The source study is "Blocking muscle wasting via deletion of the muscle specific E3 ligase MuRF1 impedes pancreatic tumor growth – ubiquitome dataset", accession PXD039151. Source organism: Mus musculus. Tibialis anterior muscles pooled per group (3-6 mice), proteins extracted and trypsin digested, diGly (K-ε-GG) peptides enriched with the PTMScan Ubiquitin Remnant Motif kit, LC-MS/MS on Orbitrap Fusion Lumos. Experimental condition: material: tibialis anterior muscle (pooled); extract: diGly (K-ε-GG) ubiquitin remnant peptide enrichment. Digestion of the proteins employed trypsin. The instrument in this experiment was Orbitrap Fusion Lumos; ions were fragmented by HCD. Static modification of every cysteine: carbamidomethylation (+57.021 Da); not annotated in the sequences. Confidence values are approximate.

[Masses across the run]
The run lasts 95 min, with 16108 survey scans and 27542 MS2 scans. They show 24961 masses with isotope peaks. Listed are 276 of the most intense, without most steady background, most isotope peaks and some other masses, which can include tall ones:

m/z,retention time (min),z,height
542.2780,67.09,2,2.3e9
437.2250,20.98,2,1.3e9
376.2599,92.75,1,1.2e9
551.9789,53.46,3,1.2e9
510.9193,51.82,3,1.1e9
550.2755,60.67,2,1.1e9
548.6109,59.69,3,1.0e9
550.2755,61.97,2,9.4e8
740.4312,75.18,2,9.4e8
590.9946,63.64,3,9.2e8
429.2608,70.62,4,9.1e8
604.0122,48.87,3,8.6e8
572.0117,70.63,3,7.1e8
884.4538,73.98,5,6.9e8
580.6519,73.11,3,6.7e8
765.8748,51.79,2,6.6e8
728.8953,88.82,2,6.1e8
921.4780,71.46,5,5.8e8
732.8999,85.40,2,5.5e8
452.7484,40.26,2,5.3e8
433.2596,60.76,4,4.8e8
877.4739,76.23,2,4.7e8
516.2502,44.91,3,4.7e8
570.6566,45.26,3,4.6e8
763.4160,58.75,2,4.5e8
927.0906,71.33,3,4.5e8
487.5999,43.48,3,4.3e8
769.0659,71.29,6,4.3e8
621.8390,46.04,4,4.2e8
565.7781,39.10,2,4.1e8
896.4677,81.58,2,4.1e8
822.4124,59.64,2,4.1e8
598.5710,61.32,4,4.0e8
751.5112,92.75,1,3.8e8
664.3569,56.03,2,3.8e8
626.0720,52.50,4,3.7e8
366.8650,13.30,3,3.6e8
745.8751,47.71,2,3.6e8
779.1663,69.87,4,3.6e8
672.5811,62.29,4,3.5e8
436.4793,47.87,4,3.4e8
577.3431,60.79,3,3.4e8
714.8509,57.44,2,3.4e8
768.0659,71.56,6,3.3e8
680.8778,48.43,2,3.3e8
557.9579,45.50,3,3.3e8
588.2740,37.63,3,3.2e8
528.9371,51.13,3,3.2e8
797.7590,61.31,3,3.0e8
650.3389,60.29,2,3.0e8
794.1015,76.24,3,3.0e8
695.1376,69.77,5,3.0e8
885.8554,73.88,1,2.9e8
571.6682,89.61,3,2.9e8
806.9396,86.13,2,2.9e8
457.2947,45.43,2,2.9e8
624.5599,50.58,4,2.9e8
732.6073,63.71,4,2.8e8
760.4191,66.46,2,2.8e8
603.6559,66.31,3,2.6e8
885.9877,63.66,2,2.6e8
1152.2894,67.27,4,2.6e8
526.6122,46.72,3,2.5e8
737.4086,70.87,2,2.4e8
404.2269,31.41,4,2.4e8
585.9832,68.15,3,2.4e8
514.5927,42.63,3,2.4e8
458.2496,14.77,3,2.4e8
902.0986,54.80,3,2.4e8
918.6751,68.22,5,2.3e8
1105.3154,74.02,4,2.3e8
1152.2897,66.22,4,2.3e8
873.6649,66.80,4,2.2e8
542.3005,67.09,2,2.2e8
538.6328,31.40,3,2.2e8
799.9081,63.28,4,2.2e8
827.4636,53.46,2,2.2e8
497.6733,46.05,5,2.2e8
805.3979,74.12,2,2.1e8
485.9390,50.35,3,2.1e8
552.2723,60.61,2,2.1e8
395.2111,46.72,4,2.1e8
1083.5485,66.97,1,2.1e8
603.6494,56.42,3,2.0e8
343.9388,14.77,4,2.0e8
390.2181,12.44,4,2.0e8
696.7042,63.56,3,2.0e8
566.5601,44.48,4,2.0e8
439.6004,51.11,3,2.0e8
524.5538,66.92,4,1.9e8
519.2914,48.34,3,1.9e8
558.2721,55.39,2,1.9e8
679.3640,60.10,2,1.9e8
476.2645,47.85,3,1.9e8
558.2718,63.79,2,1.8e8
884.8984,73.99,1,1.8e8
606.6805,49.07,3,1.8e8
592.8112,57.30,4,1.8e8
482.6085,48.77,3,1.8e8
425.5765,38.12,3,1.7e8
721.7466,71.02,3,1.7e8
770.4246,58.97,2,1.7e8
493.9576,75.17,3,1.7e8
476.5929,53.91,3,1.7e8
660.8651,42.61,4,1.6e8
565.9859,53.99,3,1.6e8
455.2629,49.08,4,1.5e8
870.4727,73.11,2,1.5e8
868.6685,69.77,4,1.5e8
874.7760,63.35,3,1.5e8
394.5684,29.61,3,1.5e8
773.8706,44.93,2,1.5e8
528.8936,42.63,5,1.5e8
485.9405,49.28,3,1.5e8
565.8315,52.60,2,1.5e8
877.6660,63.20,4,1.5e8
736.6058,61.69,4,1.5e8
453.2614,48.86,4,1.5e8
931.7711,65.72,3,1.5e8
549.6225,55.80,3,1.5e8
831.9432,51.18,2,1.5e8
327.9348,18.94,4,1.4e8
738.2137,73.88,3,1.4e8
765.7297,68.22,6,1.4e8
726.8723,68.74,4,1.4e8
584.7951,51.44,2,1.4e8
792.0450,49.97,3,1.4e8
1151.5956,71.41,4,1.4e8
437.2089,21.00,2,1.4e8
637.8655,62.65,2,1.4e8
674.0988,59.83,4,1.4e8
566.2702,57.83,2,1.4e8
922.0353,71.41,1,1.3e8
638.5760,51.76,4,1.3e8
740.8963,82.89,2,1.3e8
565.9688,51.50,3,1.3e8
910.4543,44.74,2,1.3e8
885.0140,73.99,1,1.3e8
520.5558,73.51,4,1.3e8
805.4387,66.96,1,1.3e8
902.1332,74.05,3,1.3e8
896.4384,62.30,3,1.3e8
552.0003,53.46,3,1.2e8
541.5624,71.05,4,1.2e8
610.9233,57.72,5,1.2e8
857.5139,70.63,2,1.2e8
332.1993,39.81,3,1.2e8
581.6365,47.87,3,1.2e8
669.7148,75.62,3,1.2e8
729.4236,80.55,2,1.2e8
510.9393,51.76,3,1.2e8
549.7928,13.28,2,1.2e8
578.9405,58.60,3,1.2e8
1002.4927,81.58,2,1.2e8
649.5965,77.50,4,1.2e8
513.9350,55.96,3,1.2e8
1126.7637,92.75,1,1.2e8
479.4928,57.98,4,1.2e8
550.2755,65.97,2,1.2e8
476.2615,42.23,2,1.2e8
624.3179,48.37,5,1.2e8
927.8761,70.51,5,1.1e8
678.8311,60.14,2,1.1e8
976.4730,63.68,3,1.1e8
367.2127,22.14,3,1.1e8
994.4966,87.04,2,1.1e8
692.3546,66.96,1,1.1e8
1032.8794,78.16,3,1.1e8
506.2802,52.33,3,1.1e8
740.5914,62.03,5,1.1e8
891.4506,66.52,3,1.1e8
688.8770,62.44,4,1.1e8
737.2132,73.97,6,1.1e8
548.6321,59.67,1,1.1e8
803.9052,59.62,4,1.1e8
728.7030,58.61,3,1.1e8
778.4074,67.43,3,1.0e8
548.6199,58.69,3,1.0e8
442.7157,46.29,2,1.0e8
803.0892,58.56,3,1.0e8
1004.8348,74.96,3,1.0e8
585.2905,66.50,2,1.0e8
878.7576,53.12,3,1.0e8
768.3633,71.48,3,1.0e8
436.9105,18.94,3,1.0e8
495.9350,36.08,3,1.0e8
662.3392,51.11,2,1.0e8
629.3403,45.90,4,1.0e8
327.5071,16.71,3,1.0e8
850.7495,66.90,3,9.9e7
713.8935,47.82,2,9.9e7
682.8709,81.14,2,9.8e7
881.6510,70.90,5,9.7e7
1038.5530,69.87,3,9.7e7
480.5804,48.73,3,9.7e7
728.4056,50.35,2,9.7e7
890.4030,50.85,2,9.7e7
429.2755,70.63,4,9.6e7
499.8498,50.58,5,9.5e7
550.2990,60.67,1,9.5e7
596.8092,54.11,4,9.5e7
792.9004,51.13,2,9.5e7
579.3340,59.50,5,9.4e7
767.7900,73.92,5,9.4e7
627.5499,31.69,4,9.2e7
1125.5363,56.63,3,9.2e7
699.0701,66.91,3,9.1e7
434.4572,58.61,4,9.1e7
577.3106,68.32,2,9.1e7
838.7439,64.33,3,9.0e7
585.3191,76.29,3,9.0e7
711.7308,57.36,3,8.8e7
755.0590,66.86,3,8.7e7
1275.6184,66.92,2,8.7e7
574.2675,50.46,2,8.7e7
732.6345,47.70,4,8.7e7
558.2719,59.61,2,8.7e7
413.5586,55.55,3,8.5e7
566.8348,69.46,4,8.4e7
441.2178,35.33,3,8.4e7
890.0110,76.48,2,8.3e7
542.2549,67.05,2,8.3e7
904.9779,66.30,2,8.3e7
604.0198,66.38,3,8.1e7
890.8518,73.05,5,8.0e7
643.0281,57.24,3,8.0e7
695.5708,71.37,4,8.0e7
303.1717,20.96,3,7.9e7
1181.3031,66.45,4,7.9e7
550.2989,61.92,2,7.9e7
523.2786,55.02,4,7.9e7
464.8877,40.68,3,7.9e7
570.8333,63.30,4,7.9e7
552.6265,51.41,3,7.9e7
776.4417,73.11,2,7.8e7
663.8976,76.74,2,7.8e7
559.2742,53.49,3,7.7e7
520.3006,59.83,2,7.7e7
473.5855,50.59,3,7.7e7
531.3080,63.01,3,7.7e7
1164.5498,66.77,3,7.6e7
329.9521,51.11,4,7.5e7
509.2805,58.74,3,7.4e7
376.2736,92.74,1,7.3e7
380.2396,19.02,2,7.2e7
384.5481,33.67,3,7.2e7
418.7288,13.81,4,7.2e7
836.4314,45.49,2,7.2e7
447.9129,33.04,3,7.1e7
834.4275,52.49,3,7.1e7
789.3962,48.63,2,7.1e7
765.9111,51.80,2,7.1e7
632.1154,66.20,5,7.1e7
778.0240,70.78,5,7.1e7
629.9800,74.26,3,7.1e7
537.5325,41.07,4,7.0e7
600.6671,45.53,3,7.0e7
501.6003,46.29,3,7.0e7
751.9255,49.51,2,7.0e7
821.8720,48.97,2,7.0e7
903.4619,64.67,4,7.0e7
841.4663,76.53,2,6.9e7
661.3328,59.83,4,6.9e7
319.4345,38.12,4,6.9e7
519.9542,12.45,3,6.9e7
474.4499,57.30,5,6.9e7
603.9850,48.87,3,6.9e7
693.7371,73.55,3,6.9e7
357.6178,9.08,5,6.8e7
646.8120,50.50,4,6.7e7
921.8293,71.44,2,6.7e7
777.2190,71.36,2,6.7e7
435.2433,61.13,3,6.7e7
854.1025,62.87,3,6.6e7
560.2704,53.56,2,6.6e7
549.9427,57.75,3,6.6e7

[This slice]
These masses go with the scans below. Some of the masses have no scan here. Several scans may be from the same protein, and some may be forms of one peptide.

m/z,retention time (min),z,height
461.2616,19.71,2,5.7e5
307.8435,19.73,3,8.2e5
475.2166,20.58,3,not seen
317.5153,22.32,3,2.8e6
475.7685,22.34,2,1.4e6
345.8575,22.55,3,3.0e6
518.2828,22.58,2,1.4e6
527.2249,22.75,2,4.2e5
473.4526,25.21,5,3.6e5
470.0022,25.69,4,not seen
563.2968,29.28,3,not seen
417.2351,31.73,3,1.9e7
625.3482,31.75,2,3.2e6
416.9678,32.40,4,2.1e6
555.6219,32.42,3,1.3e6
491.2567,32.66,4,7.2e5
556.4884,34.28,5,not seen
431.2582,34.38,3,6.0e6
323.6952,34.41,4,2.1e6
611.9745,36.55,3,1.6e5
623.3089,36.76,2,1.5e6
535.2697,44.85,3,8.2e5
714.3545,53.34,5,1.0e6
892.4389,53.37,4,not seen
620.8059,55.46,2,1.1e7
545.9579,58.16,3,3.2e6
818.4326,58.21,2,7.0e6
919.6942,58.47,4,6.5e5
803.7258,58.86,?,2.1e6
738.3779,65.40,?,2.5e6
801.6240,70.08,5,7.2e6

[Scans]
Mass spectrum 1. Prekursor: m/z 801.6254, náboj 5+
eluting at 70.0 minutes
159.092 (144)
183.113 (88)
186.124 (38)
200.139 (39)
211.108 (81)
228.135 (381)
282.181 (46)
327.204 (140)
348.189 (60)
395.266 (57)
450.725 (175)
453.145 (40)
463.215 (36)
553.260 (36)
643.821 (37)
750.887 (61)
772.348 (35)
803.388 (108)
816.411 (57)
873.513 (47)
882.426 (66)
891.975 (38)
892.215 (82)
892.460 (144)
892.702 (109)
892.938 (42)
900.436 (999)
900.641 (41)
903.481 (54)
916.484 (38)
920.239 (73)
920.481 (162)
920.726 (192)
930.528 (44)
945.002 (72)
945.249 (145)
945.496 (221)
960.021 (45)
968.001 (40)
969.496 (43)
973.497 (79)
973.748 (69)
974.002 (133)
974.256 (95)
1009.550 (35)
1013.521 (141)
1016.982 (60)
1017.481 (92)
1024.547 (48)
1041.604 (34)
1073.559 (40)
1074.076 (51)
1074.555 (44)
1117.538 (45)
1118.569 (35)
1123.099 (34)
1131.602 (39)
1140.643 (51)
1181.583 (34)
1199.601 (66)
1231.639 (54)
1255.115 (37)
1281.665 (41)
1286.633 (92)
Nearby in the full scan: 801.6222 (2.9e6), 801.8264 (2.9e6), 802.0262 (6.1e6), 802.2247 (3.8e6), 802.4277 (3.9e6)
Matched peaks: {"y(4)": 348.189, "y(5)": 463.215, "y(8)": 803.388, "y(9)": 900.436, "y(9)(2+)": 450.725, "y(10)": 1013.521, "y(11)": 1199.601, "y(12)": 1286.633, "y(12)(2+)": 643.821, "y(14)(2+)": 750.887, "y(15)(2+)": 816.411, "y(19)(2+)": 1016.982, "y(22)(2+)": 1181.583, "y(23)(2+)": 1255.115, "b(2)": 228.135, "b(3)": 327.204, "b(22)(2+)": 1123.099, "y(9)-H2O": 882.426, "b(2)-NH3": 211.108, "b(12)-NH3": 1140.643, "a(2)": 200.139, "internal PPKDD": 553.260, "immonium W": 159.092, "y(19)(2+) isotope": 1017.481}
Top candidate: LNVLGRPGPPVGPIKFESISADQMTLSWLPPKDDGGSK (fairly confident)
Source protein: Titin (Ttn, A2ASS6)

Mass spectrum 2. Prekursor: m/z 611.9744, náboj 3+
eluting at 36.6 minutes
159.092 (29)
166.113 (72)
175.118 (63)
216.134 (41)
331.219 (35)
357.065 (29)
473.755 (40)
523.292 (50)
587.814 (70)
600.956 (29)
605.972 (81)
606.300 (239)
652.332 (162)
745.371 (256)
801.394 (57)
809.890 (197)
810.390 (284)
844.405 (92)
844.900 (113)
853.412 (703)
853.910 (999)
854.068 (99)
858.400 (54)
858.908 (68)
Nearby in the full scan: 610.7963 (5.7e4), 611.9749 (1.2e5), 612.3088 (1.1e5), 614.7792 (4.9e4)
Matched peaks: {"y(1)": 175.118, "y(2)": 331.219, "y(2)(2+)": 166.113, "y(8)(2+)": 473.755, "y(9)(2+)": 523.292, "y(10)(2+)": 587.814, "y(11)(2+)": 652.332, "y(12)(2+)": 745.371, "y(13)(2+)": 809.890, "y(14)(2+)": 853.412, "b(2)": 216.134, "y(14)-H2O(2+)": 844.405, "y(14)-NH3(2+)": 844.900, "p-H2O(3+)": 605.972, "p-NH3(3+)": 606.300, "immonium W": 159.092, "y(13)(2+) isotope": 810.390, "y(14)(2+) isotope": 853.910}
Top candidate: KSEWEEVTNTAVERR (confident)
Source protein: Titin (Ttn, A2ASS6)

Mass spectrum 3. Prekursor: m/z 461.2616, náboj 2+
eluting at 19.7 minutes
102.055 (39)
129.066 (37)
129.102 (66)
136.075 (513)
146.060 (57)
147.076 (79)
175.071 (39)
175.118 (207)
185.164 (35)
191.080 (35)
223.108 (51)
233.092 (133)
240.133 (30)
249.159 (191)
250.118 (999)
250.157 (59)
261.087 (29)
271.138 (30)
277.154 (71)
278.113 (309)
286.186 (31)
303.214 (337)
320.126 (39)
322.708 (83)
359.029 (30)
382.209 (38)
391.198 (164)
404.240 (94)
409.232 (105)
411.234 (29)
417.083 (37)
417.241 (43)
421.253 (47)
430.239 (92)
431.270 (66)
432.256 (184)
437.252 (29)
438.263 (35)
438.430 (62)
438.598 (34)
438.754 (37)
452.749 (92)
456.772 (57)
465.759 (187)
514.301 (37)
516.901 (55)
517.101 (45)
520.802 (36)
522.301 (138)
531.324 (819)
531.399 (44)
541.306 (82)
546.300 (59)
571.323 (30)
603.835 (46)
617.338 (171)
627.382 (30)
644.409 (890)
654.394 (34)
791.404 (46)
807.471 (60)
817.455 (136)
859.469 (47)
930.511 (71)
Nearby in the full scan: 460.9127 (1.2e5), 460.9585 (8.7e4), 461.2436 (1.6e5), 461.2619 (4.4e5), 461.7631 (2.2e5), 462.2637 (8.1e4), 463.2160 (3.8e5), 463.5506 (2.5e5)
Matched peaks: {"y(1)": 175.118, "y(2)": 303.214, "y(3)": 432.256, "y(4)": 531.324, "y(5)": 644.409, "y(5)(2+)": 322.708, "y(6)": 807.471, "y(6)(2+)": 404.240, "b(2)": 278.113, "b(3)": 391.198, "y(2)-NH3": 286.186, "y(4)-NH3": 514.301, "y(5)-NH3": 627.382, "b(2)-NH3": 261.087, "a(2)": 250.118, "p-NH3(2+)": 452.749, "internal YI-CO": 249.159, "internal YI": 277.154, "immonium E": 102.055, "immonium Y": 136.075}
Top candidate: NYIVEKR (confident)
Source protein: Titin (Ttn, A2ASS6)

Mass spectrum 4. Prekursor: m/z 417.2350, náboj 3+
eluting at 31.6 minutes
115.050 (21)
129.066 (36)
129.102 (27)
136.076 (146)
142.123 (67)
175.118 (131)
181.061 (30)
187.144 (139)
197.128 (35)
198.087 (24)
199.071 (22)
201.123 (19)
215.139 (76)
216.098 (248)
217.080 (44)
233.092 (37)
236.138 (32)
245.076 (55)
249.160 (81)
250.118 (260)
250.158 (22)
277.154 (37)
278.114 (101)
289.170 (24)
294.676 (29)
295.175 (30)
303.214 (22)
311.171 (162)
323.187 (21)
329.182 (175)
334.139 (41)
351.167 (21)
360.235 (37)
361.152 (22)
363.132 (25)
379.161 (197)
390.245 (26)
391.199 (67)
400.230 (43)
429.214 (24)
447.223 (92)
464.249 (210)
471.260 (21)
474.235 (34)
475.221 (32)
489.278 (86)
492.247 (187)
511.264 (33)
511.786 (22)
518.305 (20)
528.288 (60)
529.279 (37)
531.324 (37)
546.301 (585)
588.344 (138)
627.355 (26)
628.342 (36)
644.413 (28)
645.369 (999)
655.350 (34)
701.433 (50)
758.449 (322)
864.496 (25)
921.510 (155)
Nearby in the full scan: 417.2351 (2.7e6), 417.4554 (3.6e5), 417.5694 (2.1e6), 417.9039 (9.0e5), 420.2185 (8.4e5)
Matched peaks: {"y(1)": 175.118, "y(3)": 546.301, "y(4)": 645.369, "y(4)(2+)": 323.187, "y(5)": 758.449, "y(6)": 921.510, "b(2)": 215.139, "b(3)": 329.182, "b(4)": 492.247, "y(2)-NH3": 400.230, "y(3)-H2O": 528.288, "y(3)-NH3": 529.279, "y(4)-H2O": 627.355, "y(4)-NH3": 628.342, "b(2)-H2O": 197.128, "b(3)-H2O": 311.171, "b(4)-H2O": 474.235, "b(4)-NH3": 475.221, "a(2)": 187.144, "a(4)": 464.249, "internal TN-H2O": 198.087, "internal TN": 216.098, "internal YI-CO": 249.160, "internal NY-CO": 250.118, "internal YI": 277.154, "internal NY": 278.114, "internal TNY-H2O": 361.152, "internal TNY": 379.161, "internal NYI": 391.199, "immonium Y": 136.076}
Top candidate: ITNYIVEK(+114.04)R (confident)
Source protein: Titin (Ttn, A2ASS6)

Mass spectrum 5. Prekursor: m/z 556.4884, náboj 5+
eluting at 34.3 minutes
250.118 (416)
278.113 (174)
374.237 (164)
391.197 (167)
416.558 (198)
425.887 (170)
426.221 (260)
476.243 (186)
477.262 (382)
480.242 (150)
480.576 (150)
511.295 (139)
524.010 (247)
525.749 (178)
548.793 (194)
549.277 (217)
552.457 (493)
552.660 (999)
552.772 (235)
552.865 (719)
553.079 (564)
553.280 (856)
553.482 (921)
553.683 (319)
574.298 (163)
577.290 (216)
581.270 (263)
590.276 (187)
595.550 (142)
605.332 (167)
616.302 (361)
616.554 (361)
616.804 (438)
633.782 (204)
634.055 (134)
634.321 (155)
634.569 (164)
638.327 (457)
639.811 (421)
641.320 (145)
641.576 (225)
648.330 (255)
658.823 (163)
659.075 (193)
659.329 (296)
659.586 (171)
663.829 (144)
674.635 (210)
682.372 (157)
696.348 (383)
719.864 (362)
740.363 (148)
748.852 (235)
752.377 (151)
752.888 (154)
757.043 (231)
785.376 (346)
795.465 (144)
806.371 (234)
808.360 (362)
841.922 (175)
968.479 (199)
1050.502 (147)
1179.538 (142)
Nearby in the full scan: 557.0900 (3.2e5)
Matched peaks: {"y(4)": 374.237, "y(5)": 511.295, "y(7)": 740.363, "y(9)": 968.479, "y(10)(2+)": 548.793, "y(11)(2+)": 605.332, "y(13)(2+)": 752.377, "b(8)(2+)": 477.262, "b(10)(2+)": 574.298, "b(11)(2+)": 638.327, "b(11)(3+)": 425.887, "b(12)(2+)": 719.864, "b(12)(3+)": 480.242, "b(13)(2+)": 785.376, "b(14)(2+)": 841.922, "p-NH3(5+)": 553.079, "b(11)(3+) isotope": 426.221, "b(12)(3+) isotope": 480.576, "p-NH3(5+) isotope": 553.280, "p-NH3(5+) 2nd isotope": 553.482, "p-NH3(5+) 3rd isotope": 553.683}
Top candidate: IRDSLRPDHGQYMIKVENDHGVAK (fairly confident)
Source protein: Titin (Ttn, A2ASS6)

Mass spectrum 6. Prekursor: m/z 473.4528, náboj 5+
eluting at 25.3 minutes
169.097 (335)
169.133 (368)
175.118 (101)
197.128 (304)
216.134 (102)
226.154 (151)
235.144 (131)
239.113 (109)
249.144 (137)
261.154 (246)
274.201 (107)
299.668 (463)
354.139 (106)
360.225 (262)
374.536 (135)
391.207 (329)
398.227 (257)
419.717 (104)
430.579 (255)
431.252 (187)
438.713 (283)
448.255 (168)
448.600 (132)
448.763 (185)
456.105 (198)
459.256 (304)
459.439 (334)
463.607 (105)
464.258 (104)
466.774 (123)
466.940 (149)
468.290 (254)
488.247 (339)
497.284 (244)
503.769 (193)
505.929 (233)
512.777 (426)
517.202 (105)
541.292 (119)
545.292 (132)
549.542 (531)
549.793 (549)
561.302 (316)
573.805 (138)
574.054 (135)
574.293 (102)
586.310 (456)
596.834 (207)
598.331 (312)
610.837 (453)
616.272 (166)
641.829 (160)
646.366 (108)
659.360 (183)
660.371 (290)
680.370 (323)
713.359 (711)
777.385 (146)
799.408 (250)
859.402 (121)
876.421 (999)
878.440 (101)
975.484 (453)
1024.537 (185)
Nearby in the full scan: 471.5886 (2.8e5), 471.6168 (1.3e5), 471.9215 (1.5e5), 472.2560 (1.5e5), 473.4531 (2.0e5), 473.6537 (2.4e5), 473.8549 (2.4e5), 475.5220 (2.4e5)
Matched peaks: {"y(2)": 261.154, "y(3)": 360.225, "y(4)": 497.284, "y(4)(2+)": 249.144, "y(5)": 598.331, "y(5)(2+)": 299.668, "y(6)": 713.359, "y(7)": 876.421, "y(7)(2+)": 438.713, "y(8)": 975.484, "y(8)(2+)": 488.247, "y(10)(2+)": 586.310, "y(10)(3+)": 391.207, "y(13)(3+)": 505.929, "b(2)": 169.097, "y(7)-NH3": 859.402, "y(11)-H2O(2+)": 641.829, "internal DTH": 354.139, "internal PVVY": 459.256, "internal PK(+114.04)K": 468.290, "internal YDTH": 517.202, "internal PK(+114.04)KPD": 680.370}
Top candidate: APPK(+114.04)KPDSKEPVVYDTHVNK (tentative); APPKKPDSK(+114.04)EPVVYDTHVNK (doubtful); APPKK(+114.04)PDSKEPVVYDTHVNK (doubtful)
Source protein: Titin (Ttn, A2ASS6)

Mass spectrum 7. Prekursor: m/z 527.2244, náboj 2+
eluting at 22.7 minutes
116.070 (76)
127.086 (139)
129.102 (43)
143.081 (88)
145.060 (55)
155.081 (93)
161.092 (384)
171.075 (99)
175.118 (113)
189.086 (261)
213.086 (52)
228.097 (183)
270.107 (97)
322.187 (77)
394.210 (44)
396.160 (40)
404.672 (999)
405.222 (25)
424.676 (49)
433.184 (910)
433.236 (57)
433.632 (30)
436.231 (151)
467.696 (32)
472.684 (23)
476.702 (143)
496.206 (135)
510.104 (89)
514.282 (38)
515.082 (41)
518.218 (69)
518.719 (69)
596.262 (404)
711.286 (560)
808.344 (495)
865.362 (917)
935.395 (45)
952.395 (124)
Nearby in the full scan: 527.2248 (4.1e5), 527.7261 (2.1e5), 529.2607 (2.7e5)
Matched peaks: {"y(1)": 175.118, "y(2)": 322.187, "y(3)": 436.231, "y(4)": 596.262, "y(5)": 711.286, "y(6)": 808.344, "y(6)(2+)": 404.672, "y(7)": 865.362, "y(7)(2+)": 433.184, "y(8)": 952.395, "y(8)(2+)": 476.702, "b(2)": 189.086, "y(6)-NH3(2+)": 396.160, "y(7)-NH3(2+)": 424.676, "y(8)-H2O(2+)": 467.696, "b(2)-H2O": 171.075, "b(3)-H2O": 228.097, "a(2)": 161.092, "p-H2O(2+)": 518.218, "p-NH3(2+)": 518.719, "internal GP-CO": 127.086, "internal SG": 145.060, "internal GP": 155.081, "internal PD": 213.086, "internal GPD": 270.107}
Top candidate: TSGPDCNFR (confident)
Source protein: Titin (Ttn, A2ASS6)

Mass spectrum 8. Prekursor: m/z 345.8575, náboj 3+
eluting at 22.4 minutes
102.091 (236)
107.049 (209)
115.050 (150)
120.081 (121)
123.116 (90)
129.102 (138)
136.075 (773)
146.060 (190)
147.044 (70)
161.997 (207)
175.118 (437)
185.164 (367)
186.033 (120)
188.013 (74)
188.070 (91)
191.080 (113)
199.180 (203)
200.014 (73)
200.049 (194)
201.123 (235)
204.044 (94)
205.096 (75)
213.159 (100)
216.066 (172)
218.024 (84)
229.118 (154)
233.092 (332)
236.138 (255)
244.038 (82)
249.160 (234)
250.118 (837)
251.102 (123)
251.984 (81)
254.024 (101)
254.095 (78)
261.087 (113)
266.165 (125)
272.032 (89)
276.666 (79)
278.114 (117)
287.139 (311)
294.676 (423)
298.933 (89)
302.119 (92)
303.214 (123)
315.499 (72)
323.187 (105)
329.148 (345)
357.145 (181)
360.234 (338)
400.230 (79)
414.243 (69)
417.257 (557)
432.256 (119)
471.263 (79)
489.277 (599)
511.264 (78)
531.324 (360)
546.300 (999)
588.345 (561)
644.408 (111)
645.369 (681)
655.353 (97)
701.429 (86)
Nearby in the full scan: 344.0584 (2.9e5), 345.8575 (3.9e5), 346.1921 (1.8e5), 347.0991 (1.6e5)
Compared with scan 3, this peptide measures about 114.04 Da heavier. Shared peaks include that scan's b(2) and y(1). Moved by the same mass: scan 3's y(2) to 417.257, y(3) to 546.300, y(4) to 645.369.
Matched peaks: {"y(1)": 175.118, "y(2)": 417.257, "y(3)": 546.300, "y(4)": 645.369, "y(4)(2+)": 323.187, "b(2)": 278.114, "y(2)-NH3": 400.230, "b(2)-NH3": 261.087, "a(2)": 250.118, "immonium Y": 136.075}
Top candidate: NYIVEK(+114.04)R (confident)
Source protein: Titin (Ttn, A2ASS6)

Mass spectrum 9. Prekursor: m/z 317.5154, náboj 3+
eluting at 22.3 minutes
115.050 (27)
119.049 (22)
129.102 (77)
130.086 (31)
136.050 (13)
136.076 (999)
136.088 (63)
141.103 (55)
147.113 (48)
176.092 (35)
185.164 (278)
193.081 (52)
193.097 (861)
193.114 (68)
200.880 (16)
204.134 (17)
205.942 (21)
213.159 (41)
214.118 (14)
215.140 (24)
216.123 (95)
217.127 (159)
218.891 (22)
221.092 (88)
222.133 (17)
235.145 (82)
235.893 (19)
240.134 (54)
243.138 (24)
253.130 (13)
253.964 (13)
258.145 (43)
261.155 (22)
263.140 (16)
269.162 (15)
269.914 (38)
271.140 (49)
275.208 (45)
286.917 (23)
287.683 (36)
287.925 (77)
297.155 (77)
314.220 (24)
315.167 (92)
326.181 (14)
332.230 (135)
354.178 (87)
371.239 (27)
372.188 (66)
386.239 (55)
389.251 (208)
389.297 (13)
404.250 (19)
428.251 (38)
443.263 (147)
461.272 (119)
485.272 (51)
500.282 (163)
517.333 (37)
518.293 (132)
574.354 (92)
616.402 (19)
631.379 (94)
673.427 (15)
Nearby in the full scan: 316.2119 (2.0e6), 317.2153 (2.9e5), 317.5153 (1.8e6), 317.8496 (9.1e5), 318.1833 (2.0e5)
Matched peaks: {"y(1)": 147.113, "y(2)": 389.251, "y(3)": 518.293, "y(4)": 631.379, "b(2)": 221.092, "y(1)-H2O": 129.102, "y(1)-NH3": 130.086, "y(2)-H2O": 371.239, "y(3)-H2O": 500.282, "a(2)": 193.097, "internal VI-CO": 185.164, "internal VI": 213.159, "internal YV-CO": 235.145, "internal YV": 263.140, "internal EK(+114.04)-H2O": 354.178, "internal EK(+114.04)": 372.188, "internal IEK(+114.04)": 485.272, "immonium Y": 136.076}
Top candidate: GYVIEK(+114.04)K (confident)
Source protein: Titin (Ttn, A2ASS6)

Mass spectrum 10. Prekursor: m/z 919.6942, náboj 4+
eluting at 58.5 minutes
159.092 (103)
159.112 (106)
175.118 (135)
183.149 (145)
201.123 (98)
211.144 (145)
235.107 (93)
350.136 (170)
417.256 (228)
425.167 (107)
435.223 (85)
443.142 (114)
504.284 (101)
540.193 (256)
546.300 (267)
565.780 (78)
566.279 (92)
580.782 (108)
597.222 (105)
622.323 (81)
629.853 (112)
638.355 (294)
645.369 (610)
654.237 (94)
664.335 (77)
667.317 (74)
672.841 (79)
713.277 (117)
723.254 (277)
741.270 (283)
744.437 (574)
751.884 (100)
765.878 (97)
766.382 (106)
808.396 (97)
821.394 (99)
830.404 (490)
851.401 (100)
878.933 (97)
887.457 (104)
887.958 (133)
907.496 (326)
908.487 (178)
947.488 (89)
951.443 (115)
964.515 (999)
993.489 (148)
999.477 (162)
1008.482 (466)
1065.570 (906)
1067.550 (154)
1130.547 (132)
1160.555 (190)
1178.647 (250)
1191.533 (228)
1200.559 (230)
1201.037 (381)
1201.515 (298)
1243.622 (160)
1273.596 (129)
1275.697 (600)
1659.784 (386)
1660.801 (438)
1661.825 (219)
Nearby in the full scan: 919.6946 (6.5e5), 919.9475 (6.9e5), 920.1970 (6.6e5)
Matched peaks: {"y(1)": 175.118, "y(2)": 417.256, "y(3)": 546.300, "y(4)": 645.369, "y(5)": 744.437, "y(6)": 907.496, "y(7)": 964.515, "y(8)": 1065.570, "y(9)": 1178.647, "y(10)": 1275.697, "y(10)(2+)": 638.355, "y(18)(2+)": 1008.482, "b(2)": 235.107, "b(3)": 350.136, "b(9)": 993.489, "b(10)": 1130.547, "b(10)(2+)": 565.780, "b(11)": 1243.622, "b(11)(2+)": 622.323, "b(12)(2+)": 672.841, "b(13)(2+)": 765.878, "b(14)": 1659.784, "b(14)(2+)": 830.404, "b(15)(2+)": 878.933, "y(7)-NH3": 947.488, "y(10)-NH3(2+)": 629.853, "y(17)-NH3(2+)": 951.443, "y(18)-H2O(2+)": 999.477, "b(12)-NH3(2+)": 664.335, "b(14)-H2O(2+)": 821.394, "b(22)-H2O(2+)": 1191.533, "internal PL-CO": 183.149, "internal PL": 211.144, "internal PPDD": 425.167, "internal LTGY": 435.223, "internal PDDD": 443.142, "internal PPDDD": 540.193, "immonium W": 159.092, "b(10)(2+) isotope": 566.279, "b(13)(2+) isotope": 766.382, "b(14) isotope": 1660.801}
Top candidate: FSDITKDSVHLTWEPPDDDGGSPLTGYVVEK(+114.04)R isolated at M+1 (confident)
Source protein: Titin (Ttn, A2ASS6)

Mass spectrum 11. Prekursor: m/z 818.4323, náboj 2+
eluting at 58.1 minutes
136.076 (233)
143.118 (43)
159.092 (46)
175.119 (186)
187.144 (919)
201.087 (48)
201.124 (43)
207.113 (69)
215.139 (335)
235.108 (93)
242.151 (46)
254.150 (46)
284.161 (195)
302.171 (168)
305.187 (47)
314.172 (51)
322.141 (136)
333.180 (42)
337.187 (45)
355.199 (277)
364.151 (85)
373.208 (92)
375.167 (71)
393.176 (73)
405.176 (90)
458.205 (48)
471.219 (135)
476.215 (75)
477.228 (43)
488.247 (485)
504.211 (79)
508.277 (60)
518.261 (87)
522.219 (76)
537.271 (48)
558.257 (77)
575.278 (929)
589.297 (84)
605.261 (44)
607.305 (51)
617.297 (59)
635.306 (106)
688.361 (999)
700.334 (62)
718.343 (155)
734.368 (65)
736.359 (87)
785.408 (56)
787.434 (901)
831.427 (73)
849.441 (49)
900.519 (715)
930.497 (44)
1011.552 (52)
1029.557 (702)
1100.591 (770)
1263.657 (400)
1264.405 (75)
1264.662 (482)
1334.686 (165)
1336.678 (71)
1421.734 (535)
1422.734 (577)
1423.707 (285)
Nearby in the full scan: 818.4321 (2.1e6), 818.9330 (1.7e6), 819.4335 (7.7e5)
Matched peaks: {"y(1)": 175.119, "y(4)": 488.247, "y(5)": 575.278, "y(6)": 688.361, "y(7)": 787.434, "y(8)": 900.519, "y(9)": 1029.557, "y(10)": 1100.591, "y(11)": 1263.657, "y(12)": 1334.686, "y(13)": 1421.734, "b(2)": 215.139, "b(3)": 302.171, "b(4)": 373.208, "b(6)": 607.305, "b(7)": 736.359, "b(8)": 849.441, "y(4)-NH3": 471.219, "y(5)-NH3": 558.257, "y(9)-H2O": 1011.552, "b(3)-H2O": 284.161, "b(4)-H2O": 355.199, "b(5)-H2O": 518.261, "b(6)-H2O": 589.297, "b(7)-H2O": 718.343, "b(8)-H2O": 831.427, "b(9)-H2O": 930.497, "a(2)": 187.144, "internal AE": 201.087, "internal IS": 201.124, "internal AY-CO": 207.113, "internal AY": 235.108, "internal AEL": 314.172, "internal SAY": 322.141, "internal YAE": 364.151, "internal SAYA": 393.176, "immonium Y": 136.076, "y(11) isotope": 1264.662, "y(13) isotope": 1422.734}
Top candidate: TISAYAELVISPSER (confident)
Source protein: Titin (Ttn, A2ASS6)

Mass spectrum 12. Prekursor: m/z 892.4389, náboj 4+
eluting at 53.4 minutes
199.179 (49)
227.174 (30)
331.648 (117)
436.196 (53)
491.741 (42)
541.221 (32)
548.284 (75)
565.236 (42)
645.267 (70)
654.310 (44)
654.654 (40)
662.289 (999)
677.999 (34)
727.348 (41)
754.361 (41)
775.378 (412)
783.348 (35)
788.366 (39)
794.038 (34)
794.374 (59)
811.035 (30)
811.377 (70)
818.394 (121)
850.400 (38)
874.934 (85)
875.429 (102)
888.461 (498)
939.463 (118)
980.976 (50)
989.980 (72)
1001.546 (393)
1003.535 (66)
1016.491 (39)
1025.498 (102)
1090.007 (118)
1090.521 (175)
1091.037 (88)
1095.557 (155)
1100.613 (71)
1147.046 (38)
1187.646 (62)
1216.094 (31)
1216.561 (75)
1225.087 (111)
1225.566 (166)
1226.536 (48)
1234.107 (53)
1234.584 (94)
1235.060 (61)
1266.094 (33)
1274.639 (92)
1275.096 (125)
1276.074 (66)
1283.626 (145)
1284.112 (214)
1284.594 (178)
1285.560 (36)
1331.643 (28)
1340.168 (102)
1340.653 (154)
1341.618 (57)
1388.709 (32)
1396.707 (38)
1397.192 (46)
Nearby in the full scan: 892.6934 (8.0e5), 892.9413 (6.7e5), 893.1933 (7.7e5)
Matched peaks: {"y(3)": 436.196, "y(4)": 565.236, "y(5)": 662.289, "y(5)(2+)": 331.648, "y(6)": 775.378, "y(7)": 888.461, "y(8)": 1001.546, "y(9)": 1100.613, "y(10)": 1187.646, "y(12)": 1388.709, "b(9)(2+)": 491.741, "b(10)": 1095.557, "b(10)(2+)": 548.284, "b(14)(2+)": 754.361, "b(15)(2+)": 818.394, "b(16)(2+)": 874.934, "b(17)(2+)": 939.463, "b(18)(2+)": 989.980, "b(19)(2+)": 1025.498, "b(20)(2+)": 1090.007, "b(21)(2+)": 1147.046, "b(22)(3+)": 794.038, "b(24)(2+)": 1283.626, "b(25)(2+)": 1340.168, "b(26)(2+)": 1396.707, "y(5)-NH3": 645.267, "b(18)-H2O(2+)": 980.976, "b(19)-H2O(2+)": 1016.491, "b(23)-H2O(2+)": 1225.087, "b(23)-NH3(2+)": 1225.566, "b(24)-NH3(2+)": 1275.096, "b(25)-NH3(2+)": 1331.643, "internal II-CO": 199.179, "internal II": 227.174, "internal PEDAQ": 541.221, "internal PEDAQL": 654.310, "b(22)(3+) isotope": 794.374, "b(16)(2+) isotope": 875.429}
Top candidate: KAMKDGVHDIPEDAQLETAENSSVIIIPECTR (confident)
Source protein: Titin (Ttn, A2ASS6)

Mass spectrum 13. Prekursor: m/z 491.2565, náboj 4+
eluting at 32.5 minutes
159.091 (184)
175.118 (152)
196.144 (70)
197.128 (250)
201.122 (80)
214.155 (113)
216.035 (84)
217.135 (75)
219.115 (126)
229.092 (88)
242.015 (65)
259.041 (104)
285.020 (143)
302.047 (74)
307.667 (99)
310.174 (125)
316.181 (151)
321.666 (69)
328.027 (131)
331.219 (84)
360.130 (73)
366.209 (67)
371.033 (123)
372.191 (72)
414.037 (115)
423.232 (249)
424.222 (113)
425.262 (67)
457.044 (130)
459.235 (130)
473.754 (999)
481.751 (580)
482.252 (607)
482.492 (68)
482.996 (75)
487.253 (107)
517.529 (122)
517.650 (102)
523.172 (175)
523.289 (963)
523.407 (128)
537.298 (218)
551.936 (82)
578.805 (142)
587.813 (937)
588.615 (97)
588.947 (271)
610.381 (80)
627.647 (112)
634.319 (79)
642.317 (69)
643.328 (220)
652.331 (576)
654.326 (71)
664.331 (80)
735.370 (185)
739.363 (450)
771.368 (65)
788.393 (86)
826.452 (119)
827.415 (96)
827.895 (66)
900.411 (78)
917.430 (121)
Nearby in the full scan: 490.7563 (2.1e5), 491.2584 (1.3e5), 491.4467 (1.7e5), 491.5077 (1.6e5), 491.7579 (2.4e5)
Relative to scan 2, this peptide measures about 128.10 Da heavier. Shared peaks include scan 2's y(1), y(2), y(8)(2+), y(9)(2+), y(10)(2+) and y(11)(2+).
Matched peaks: {"y(1)": 175.118, "y(2)": 331.219, "y(6)(2+)": 366.209, "y(7)(2+)": 423.232, "y(8)(2+)": 473.754, "y(9)(2+)": 523.289, "y(10)(2+)": 587.813, "y(11)(2+)": 652.331, "b(6)": 788.393, "b(7)": 917.430, "y(10)-H2O(2+)": 578.805, "y(11)-H2O(2+)": 643.328, "b(5)-NH3": 642.317, "b(5)-NH3(2+)": 321.666, "b(6)-NH3": 771.368, "b(7)-NH3": 900.411, "internal VT": 201.122, "immonium W": 159.091}
Top candidate: KKSEWEEVTNTAVERR (confident)
Source protein: Titin (Ttn, A2ASS6)

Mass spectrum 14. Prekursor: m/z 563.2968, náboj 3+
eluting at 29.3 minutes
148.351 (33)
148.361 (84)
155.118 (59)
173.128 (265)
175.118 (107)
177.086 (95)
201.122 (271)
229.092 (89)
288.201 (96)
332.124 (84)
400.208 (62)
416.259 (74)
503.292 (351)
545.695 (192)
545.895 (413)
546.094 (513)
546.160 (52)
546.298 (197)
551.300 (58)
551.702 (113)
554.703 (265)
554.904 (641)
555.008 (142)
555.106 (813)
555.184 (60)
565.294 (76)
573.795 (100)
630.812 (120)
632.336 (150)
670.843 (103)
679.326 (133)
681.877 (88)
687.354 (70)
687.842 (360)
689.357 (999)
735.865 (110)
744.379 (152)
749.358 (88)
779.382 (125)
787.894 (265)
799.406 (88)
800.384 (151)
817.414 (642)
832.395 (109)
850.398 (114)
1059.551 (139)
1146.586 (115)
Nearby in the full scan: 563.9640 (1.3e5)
Matched peaks: {"y(1)": 175.118, "y(2)": 288.201, "y(3)": 416.259, "y(4)": 503.292, "y(5)": 632.336, "y(6)": 689.357, "y(7)": 817.414, "y(8)": 1059.551, "y(9)": 1146.586, "y(9)(2+)": 573.795, "y(10)(2+)": 630.812, "y(11)(2+)": 687.842, "y(12)(2+)": 744.379, "y(13)(2+)": 787.894, "b(2)": 201.122, "y(7)-H2O": 799.406, "y(7)-NH3": 800.384, "y(7)-H2O(2+)": 400.208, "y(11)-NH3(2+)": 679.326, "y(12)-NH3(2+)": 735.865, "y(13)-NH3(2+)": 779.382, "a(2)": 173.128, "internal NN": 229.092}
Top candidate: LSINNSK(+114.04)QGESQLR (confident)
Source protein: Titin (Ttn, A2ASS6)

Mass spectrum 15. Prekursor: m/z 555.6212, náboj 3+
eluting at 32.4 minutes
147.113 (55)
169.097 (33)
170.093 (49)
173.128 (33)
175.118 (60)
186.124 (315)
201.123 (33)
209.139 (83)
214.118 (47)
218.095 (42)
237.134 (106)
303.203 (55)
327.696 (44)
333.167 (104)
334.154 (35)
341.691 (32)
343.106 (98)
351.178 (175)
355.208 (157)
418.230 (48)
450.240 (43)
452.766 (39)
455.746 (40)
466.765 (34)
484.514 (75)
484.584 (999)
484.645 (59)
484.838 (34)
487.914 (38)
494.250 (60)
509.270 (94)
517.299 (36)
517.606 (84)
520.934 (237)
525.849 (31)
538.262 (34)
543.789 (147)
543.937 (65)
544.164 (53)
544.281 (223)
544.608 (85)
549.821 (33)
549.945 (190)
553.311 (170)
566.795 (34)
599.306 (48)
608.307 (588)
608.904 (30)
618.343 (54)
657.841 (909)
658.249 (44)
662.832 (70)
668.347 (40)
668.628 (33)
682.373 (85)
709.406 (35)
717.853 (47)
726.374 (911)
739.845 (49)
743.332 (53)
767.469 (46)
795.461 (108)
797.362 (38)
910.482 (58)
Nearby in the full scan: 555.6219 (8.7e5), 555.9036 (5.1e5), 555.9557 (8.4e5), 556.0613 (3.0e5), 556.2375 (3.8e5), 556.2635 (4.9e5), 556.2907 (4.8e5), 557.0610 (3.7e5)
Matched peaks: {"y(1)": 175.118, "y(5)": 553.311, "y(6)": 709.406, "y(6)(2+)": 355.208, "y(8)(2+)": 494.250, "y(9)(2+)": 543.789, "y(10)(2+)": 608.307, "y(11)(2+)": 657.841, "y(12)(2+)": 726.374, "y(12)(3+)": 484.584, "y(13)(3+)": 517.606, "b(2)": 214.118, "b(3)": 351.178, "b(4)": 450.240, "y(10)-H2O(2+)": 599.306, "y(12)-NH3(2+)": 717.853, "b(3)-H2O": 333.167, "b(3)-NH3": 334.154, "a(2)": 186.124, "p-NH3(3+)": 549.945, "internal VH-CO": 209.139, "internal VH": 237.134}
Top candidate: NVHVEVYDRPSPPR (confident)
Source protein: Titin (Ttn, A2ASS6)

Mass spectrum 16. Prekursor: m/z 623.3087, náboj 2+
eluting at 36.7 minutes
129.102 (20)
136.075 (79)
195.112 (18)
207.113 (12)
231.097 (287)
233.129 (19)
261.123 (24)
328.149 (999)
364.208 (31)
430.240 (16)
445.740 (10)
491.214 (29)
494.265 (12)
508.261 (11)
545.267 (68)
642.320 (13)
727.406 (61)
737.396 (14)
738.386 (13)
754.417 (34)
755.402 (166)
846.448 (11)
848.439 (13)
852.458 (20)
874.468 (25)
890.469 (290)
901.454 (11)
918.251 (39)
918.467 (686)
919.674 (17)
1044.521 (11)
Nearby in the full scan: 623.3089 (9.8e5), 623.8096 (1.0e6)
Matched peaks: {"y(2)": 231.097, "y(3)": 328.149, "y(4)": 491.214, "b(4)": 430.240, "b(5)": 545.267, "b(6)": 642.320, "b(7)": 755.402, "b(8)": 918.467, "b(9)(2+)": 508.261, "b(7)-H2O": 737.396, "a(7)": 727.406, "a(8)": 890.469, "internal PP": 195.112, "internal YP-CO": 233.129, "internal YP": 261.123, "immonium Y": 136.075}
Top candidate: TTARDPIYPPD (confident)
Source protein: Titin (Ttn, A2ASS6)

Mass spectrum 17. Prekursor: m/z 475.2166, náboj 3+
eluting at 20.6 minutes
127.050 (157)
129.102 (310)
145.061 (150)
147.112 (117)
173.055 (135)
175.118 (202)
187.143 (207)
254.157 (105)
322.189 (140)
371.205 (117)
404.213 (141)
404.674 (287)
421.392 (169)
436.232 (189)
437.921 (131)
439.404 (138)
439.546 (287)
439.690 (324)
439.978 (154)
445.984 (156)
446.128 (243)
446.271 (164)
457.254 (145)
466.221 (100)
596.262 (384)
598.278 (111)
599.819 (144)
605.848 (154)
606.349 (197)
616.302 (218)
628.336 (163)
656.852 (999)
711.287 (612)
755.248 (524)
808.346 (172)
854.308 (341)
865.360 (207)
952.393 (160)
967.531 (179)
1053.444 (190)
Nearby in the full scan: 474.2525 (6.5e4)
Against scan 7, this peptide measures about 370.19 Da heavier. The peaks in common include that scan's y(2), y(3), y(4), y(5), y(6), y(6)(2+), y(7) and y(8).
Matched peaks: {"y(1)": 175.118, "y(2)": 322.189, "y(3)": 436.232, "y(4)": 596.262, "y(5)": 711.287, "y(6)": 808.346, "y(6)(2+)": 404.674, "y(7)": 865.360, "y(8)": 952.393, "y(9)": 1053.444, "b(3)": 371.205, "b(6)": 616.302}
Top candidate: AGK(+114.04)TSGPDCNFR (confident)
Source protein: Titin (Ttn, A2ASS6)

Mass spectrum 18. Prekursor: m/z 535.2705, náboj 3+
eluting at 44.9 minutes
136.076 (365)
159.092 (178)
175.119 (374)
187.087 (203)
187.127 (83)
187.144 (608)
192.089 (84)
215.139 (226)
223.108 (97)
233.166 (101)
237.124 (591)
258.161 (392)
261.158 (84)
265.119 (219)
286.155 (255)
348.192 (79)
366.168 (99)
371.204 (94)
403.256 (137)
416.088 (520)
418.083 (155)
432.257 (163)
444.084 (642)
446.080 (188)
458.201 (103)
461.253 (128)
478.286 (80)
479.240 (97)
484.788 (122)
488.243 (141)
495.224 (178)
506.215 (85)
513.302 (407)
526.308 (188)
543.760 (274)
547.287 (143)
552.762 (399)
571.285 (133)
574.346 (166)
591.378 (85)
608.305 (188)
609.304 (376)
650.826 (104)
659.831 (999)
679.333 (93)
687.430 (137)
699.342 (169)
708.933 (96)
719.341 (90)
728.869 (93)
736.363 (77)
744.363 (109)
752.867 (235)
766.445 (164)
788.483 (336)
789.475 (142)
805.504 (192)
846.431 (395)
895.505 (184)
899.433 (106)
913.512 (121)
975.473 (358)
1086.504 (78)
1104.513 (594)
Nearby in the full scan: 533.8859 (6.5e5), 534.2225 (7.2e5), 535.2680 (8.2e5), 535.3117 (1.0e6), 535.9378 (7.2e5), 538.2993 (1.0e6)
Matched peaks: {"y(1)": 175.119, "y(3)": 432.257, "y(4)": 547.287, "y(7)": 846.431, "y(8)": 975.473, "y(8)(2+)": 488.243, "y(9)": 1104.513, "y(9)(2+)": 552.762, "y(10)(2+)": 609.304, "y(11)(2+)": 659.831, "y(12)(2+)": 752.867, "b(2)": 286.155, "b(11)(2+)": 650.826, "y(8)-H2O(2+)": 479.240, "y(9)-H2O": 1086.504, "y(9)-H2O(2+)": 543.760, "a(2)": 258.161, "internal TI-CO": 187.144, "internal TI": 215.139, "immonium W": 159.092}
Top candidate: VWTIEEGELDKER (confident)
Source protein: Titin (Ttn, A2ASS6)

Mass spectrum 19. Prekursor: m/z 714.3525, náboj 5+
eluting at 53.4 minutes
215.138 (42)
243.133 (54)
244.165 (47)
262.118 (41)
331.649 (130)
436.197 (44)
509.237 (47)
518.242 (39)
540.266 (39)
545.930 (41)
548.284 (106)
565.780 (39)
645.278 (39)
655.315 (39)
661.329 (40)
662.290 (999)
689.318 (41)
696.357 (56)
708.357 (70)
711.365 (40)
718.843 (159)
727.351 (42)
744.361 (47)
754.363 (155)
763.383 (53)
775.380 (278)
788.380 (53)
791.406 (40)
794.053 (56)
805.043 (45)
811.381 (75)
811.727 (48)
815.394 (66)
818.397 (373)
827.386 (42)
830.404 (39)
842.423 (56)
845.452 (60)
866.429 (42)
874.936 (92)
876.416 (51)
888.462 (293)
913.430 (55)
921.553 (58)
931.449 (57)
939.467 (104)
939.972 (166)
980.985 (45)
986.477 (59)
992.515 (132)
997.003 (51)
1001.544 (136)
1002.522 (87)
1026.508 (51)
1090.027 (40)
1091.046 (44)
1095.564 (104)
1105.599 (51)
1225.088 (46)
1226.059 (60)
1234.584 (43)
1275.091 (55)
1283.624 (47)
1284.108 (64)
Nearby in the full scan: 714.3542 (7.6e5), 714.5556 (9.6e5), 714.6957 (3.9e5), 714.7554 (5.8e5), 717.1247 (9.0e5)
Compared with scan 12, the neutral mass is about 1.00 Da heavier. Shared peaks include that scan's b(17)(2+), b(20)(2+), y(3), y(5), y(5)(2+), y(6), y(7) and y(8). Shifted by that mass, divided by the ion's charge: scan 12's b(24)(2+) to 1284.108.
Matched peaks: {"y(3)": 436.197, "y(5)": 662.290, "y(5)(2+)": 331.649, "y(6)": 775.380, "y(7)": 888.462, "y(8)": 1001.544, "b(10)": 1095.564, "b(10)(2+)": 548.284, "b(12)(2+)": 661.329, "b(13)(2+)": 718.843, "b(14)(2+)": 754.363, "b(15)(2+)": 818.397, "b(15)(3+)": 545.930, "b(16)(2+)": 874.936, "b(17)(2+)": 939.467, "b(20)(2+)": 1090.027, "b(23)(2+)": 1234.584, "b(24)(2+)": 1284.108, "y(5)-NH3": 645.278, "b(16)-NH3(2+)": 866.429, "b(18)-H2O(2+)": 980.985, "b(23)-NH3(2+)": 1226.059, "b(24)-H2O(2+)": 1275.091, "internal LE-CO": 215.138, "internal LE": 243.133, "b(17)(2+) isotope": 939.972}
Top candidate: KAMKDGVHDIPEDAQLETAEN(+0.98)SSVIIIPECTR (leaning); KAMKDGVHDIPEDAQLETAENSSVIIIPECTR isolated at M+1 (doubtful)
Source protein: Titin (Ttn, A2ASS6)

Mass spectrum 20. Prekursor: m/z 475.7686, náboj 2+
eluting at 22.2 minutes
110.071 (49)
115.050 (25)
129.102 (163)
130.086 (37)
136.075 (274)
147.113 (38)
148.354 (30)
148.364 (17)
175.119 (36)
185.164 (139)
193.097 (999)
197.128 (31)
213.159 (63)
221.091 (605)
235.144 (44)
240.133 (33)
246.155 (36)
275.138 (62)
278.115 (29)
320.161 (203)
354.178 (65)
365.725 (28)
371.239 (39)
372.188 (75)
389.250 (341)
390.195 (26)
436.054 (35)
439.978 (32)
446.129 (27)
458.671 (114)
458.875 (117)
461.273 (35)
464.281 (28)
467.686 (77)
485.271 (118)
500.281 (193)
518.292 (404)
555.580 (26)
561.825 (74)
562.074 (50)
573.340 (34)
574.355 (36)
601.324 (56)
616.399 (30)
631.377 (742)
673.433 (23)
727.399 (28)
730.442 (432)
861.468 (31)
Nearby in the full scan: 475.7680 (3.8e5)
The same neutral mass as scan 9, at another charge and at about the same time. Recurring here: scan 9's b(2), y(1), y(2), y(3) and y(4).
Matched peaks: {"y(1)": 147.113, "y(2)": 389.250, "y(3)": 518.292, "y(4)": 631.377, "y(5)": 730.442, "y(5)(2+)": 365.725, "b(2)": 221.091, "b(3)": 320.161, "y(1)-H2O": 129.102, "y(1)-NH3": 130.086, "y(2)-H2O": 371.239, "y(3)-H2O": 500.281, "a(2)": 193.097, "internal VI-CO": 185.164, "internal VI": 213.159, "internal EK(+114.04)-H2O": 354.178, "internal EK(+114.04)": 372.188, "internal IEK(+114.04)": 485.271, "immonium Y": 136.075}
Top candidate: GYVIEK(+114.04)K (confident)
Source protein: Titin (Ttn, A2ASS6)

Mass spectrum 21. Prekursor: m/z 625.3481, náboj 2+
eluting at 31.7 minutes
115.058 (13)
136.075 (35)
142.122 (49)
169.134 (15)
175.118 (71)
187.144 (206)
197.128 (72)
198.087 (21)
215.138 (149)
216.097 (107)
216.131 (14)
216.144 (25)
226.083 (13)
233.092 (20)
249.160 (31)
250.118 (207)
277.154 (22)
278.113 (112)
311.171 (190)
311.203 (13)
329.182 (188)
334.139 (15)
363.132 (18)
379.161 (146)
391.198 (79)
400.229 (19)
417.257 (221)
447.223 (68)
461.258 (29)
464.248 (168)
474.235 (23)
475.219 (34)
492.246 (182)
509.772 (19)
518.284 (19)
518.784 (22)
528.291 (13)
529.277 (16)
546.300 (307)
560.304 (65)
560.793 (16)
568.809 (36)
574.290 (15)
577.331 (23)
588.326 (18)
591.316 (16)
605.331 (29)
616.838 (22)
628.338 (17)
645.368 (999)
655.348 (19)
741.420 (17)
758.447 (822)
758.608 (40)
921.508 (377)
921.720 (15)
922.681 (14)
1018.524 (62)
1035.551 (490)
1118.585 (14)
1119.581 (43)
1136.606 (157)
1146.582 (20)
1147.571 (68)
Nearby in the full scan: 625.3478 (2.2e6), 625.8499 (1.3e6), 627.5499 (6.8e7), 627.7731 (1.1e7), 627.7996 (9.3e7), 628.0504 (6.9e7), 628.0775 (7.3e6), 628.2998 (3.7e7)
Same neutral mass as scan 4, in a different charge state and at about the same time. The peaks in common include scan 4's b(2), b(3), b(4), y(1), y(3), y(4), y(5) and y(6).
Matched peaks: {"y(1)": 175.118, "y(2)": 417.257, "y(3)": 546.300, "y(4)": 645.368, "y(5)": 758.447, "y(6)": 921.508, "y(6)(2+)": 461.258, "y(7)": 1035.551, "y(7)(2+)": 518.284, "y(8)": 1136.606, "y(8)(2+)": 568.809, "b(2)": 215.138, "b(3)": 329.182, "b(4)": 492.246, "b(5)": 605.331, "y(2)-NH3": 400.229, "y(3)-H2O": 528.291, "y(3)-NH3": 529.277, "y(4)-NH3": 628.338, "y(5)-NH3": 741.420, "y(7)-NH3": 1018.524, "y(7)-NH3(2+)": 509.772, "y(8)-H2O": 1118.585, "y(8)-NH3": 1119.581, "y(8)-NH3(2+)": 560.304, "b(2)-H2O": 197.128, "b(3)-H2O": 311.171, "b(4)-H2O": 474.235, "b(4)-NH3": 475.219, "a(2)": 187.144, "a(4)": 464.248, "a(5)": 577.331, "p-NH3(2+)": 616.838, "internal TN-H2O": 198.087, "internal TN": 216.097, "internal YI-CO": 249.160, "internal NY-CO": 250.118, "internal YI": 277.154, "internal NY": 278.113, "internal TNY": 379.161, "internal NYI": 391.198, "immonium Y": 136.075, "y(7)(2+) isotope": 518.784}
Top candidate: ITNYIVEK(+114.04)R (confident)
Source protein: Titin (Ttn, A2ASS6)

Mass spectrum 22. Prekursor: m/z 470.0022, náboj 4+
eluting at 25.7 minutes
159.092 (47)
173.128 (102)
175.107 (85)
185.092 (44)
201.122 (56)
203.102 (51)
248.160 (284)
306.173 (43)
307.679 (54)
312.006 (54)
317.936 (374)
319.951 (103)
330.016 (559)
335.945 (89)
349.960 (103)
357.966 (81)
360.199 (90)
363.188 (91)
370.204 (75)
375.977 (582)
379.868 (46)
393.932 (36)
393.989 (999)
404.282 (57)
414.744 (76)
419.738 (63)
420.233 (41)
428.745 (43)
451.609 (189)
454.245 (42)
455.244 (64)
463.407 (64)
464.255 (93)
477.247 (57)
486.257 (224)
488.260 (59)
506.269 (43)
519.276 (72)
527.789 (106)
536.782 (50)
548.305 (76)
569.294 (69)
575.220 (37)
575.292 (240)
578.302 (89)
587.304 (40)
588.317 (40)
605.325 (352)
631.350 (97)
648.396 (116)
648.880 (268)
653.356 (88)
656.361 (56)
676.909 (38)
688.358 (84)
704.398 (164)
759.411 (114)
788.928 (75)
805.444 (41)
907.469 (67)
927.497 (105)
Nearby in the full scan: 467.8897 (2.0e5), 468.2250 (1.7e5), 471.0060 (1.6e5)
Matched peaks: {"y(2)": 248.160, "y(3)": 363.188, "y(4)": 605.325, "y(5)": 704.398, "y(6)": 805.444, "b(5)": 656.361, "b(7)(2+)": 428.745, "b(8)(2+)": 486.257, "b(9)(2+)": 536.782, "b(10)(2+)": 587.304, "b(6)-H2O(2+)": 370.204, "b(7)-H2O(2+)": 419.738, "b(7)-NH3(2+)": 420.233, "b(8)-H2O(2+)": 477.247, "b(10)-H2O(2+)": 578.302, "immonium W": 159.092}
Top candidate: RKGWQTVDTTVK(+114.04)DTK (confident)
Source protein: Titin (Ttn, A2ASS6)

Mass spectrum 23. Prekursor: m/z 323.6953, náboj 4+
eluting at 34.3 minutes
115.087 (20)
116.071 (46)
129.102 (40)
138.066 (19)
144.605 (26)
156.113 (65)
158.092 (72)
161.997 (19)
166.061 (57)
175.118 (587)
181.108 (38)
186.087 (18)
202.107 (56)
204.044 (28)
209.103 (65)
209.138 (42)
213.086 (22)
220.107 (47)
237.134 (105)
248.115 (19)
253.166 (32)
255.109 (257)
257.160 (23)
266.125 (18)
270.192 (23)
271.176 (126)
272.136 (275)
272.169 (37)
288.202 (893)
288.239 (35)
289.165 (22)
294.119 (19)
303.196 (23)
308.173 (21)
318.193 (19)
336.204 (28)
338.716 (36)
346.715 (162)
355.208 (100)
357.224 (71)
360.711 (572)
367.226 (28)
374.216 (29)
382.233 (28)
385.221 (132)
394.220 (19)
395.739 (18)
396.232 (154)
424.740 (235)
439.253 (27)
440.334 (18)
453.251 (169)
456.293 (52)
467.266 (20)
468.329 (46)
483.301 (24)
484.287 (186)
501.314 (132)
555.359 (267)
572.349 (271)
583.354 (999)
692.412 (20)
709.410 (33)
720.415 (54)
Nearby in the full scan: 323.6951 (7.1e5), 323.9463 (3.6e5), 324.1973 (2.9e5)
Matched peaks: {"y(1)": 175.118, "y(2)": 288.202, "y(2)(2+)": 144.605, "y(5)": 501.314, "y(6)": 572.349, "y(7)": 709.410, "y(7)(2+)": 355.208, "b(2)": 272.136, "b(3)": 385.221, "b(4)": 484.287, "b(5)": 583.354, "b(6)": 720.415, "b(6)(2+)": 360.711, "b(7)(2+)": 396.232, "b(8)(2+)": 424.740, "b(9)(2+)": 453.251, "y(1)-NH3": 158.092, "y(2)-H2O": 270.192, "y(2)-NH3": 271.176, "b(2)-NH3": 255.109, "b(4)-NH3": 467.266, "a(3)": 357.224, "a(4)": 456.293, "a(5)": 555.359, "internal HA-CO": 181.108, "internal AGG": 186.087, "internal HA": 209.103, "internal VH-CO": 209.138, "internal VH": 237.134, "internal HAG": 266.125, "internal VHA": 308.173, "internal VVH": 336.204, "internal RIVV": 468.329}
Top candidate: DRIVVHAGGVIR (confident)
Source protein: Titin (Ttn, A2ASS6)

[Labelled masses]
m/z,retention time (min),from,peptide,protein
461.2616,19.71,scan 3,NYIVEKR,Ttn
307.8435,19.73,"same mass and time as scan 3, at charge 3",NYIVEKR,Ttn
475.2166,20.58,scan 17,AGK(+114.04)TSGPDCNFR,Ttn
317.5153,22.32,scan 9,GYVIEK(+114.04)K,Ttn
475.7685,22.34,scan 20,GYVIEK(+114.04)K,Ttn
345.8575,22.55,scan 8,NYIVEK(+114.04)R,Ttn
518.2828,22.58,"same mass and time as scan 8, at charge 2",NYIVEK(+114.04)R,Ttn
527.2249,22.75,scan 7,TSGPDCNFR,Ttn
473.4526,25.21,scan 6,APPK(+114.04)KPDSKEPVVYDTHVNK (site uncertain),Ttn
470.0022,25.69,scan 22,RKGWQTVDTTVK(+114.04)DTK,Ttn
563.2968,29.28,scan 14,LSINNSK(+114.04)QGESQLR,Ttn
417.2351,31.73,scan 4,ITNYIVEK(+114.04)R,Ttn
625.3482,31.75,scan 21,ITNYIVEK(+114.04)R,Ttn
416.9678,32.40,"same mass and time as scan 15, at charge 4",NVHVEVYDRPSPPR,Ttn
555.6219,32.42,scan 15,NVHVEVYDRPSPPR,Ttn
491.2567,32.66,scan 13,KKSEWEEVTNTAVERR,Ttn
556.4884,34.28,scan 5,IRDSLRPDHGQYMIKVENDHGVAK,Ttn
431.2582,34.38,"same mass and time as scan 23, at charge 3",DRIVVHAGGVIR,Ttn
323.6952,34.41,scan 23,DRIVVHAGGVIR,Ttn
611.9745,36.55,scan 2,KSEWEEVTNTAVERR,Ttn
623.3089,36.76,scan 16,TTARDPIYPPD,Ttn
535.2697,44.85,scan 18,VWTIEEGELDKER,Ttn
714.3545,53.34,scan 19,KAMKDGVHDIPEDAQLETAEN(+0.98)SSVIIIPECTR (uncertain),Ttn
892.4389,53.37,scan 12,KAMKDGVHDIPEDAQLETAENSSVIIIPECTR,Ttn
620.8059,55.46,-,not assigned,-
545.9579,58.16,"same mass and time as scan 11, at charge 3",TISAYAELVISPSER,Ttn
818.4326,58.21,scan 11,TISAYAELVISPSER,Ttn
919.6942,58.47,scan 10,FSDITKDSVHLTWEPPDDDGGSPLTGYVVEK(+114.04)R isolated at M+1,Ttn
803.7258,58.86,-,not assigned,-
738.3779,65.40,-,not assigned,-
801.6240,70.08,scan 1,LNVLGRPGPPVGPIKFESISADQMTLSWLPPKDDGGSK,Ttn

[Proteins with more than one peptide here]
- Scans 1, 2, 3, 4, 5, 6, 7, 8, 9, 10, 11, 12, 13, 14, 15, 16, 17, 18, 19, 20, 21, 22 and 23: 19 peptides of Titin (Ttn, A2ASS6). These scans cover residues 15234-15248, 15285-15316, 15904-15912, 15916-15930, 16022-16033, 16543-16580, 16926-16938, 17278-17291, 17331-17346, 17641-17672, 17734-17740, 17792-17802, 17942-17961, 18000-18037 and 18321-18332 of its 35213 residues.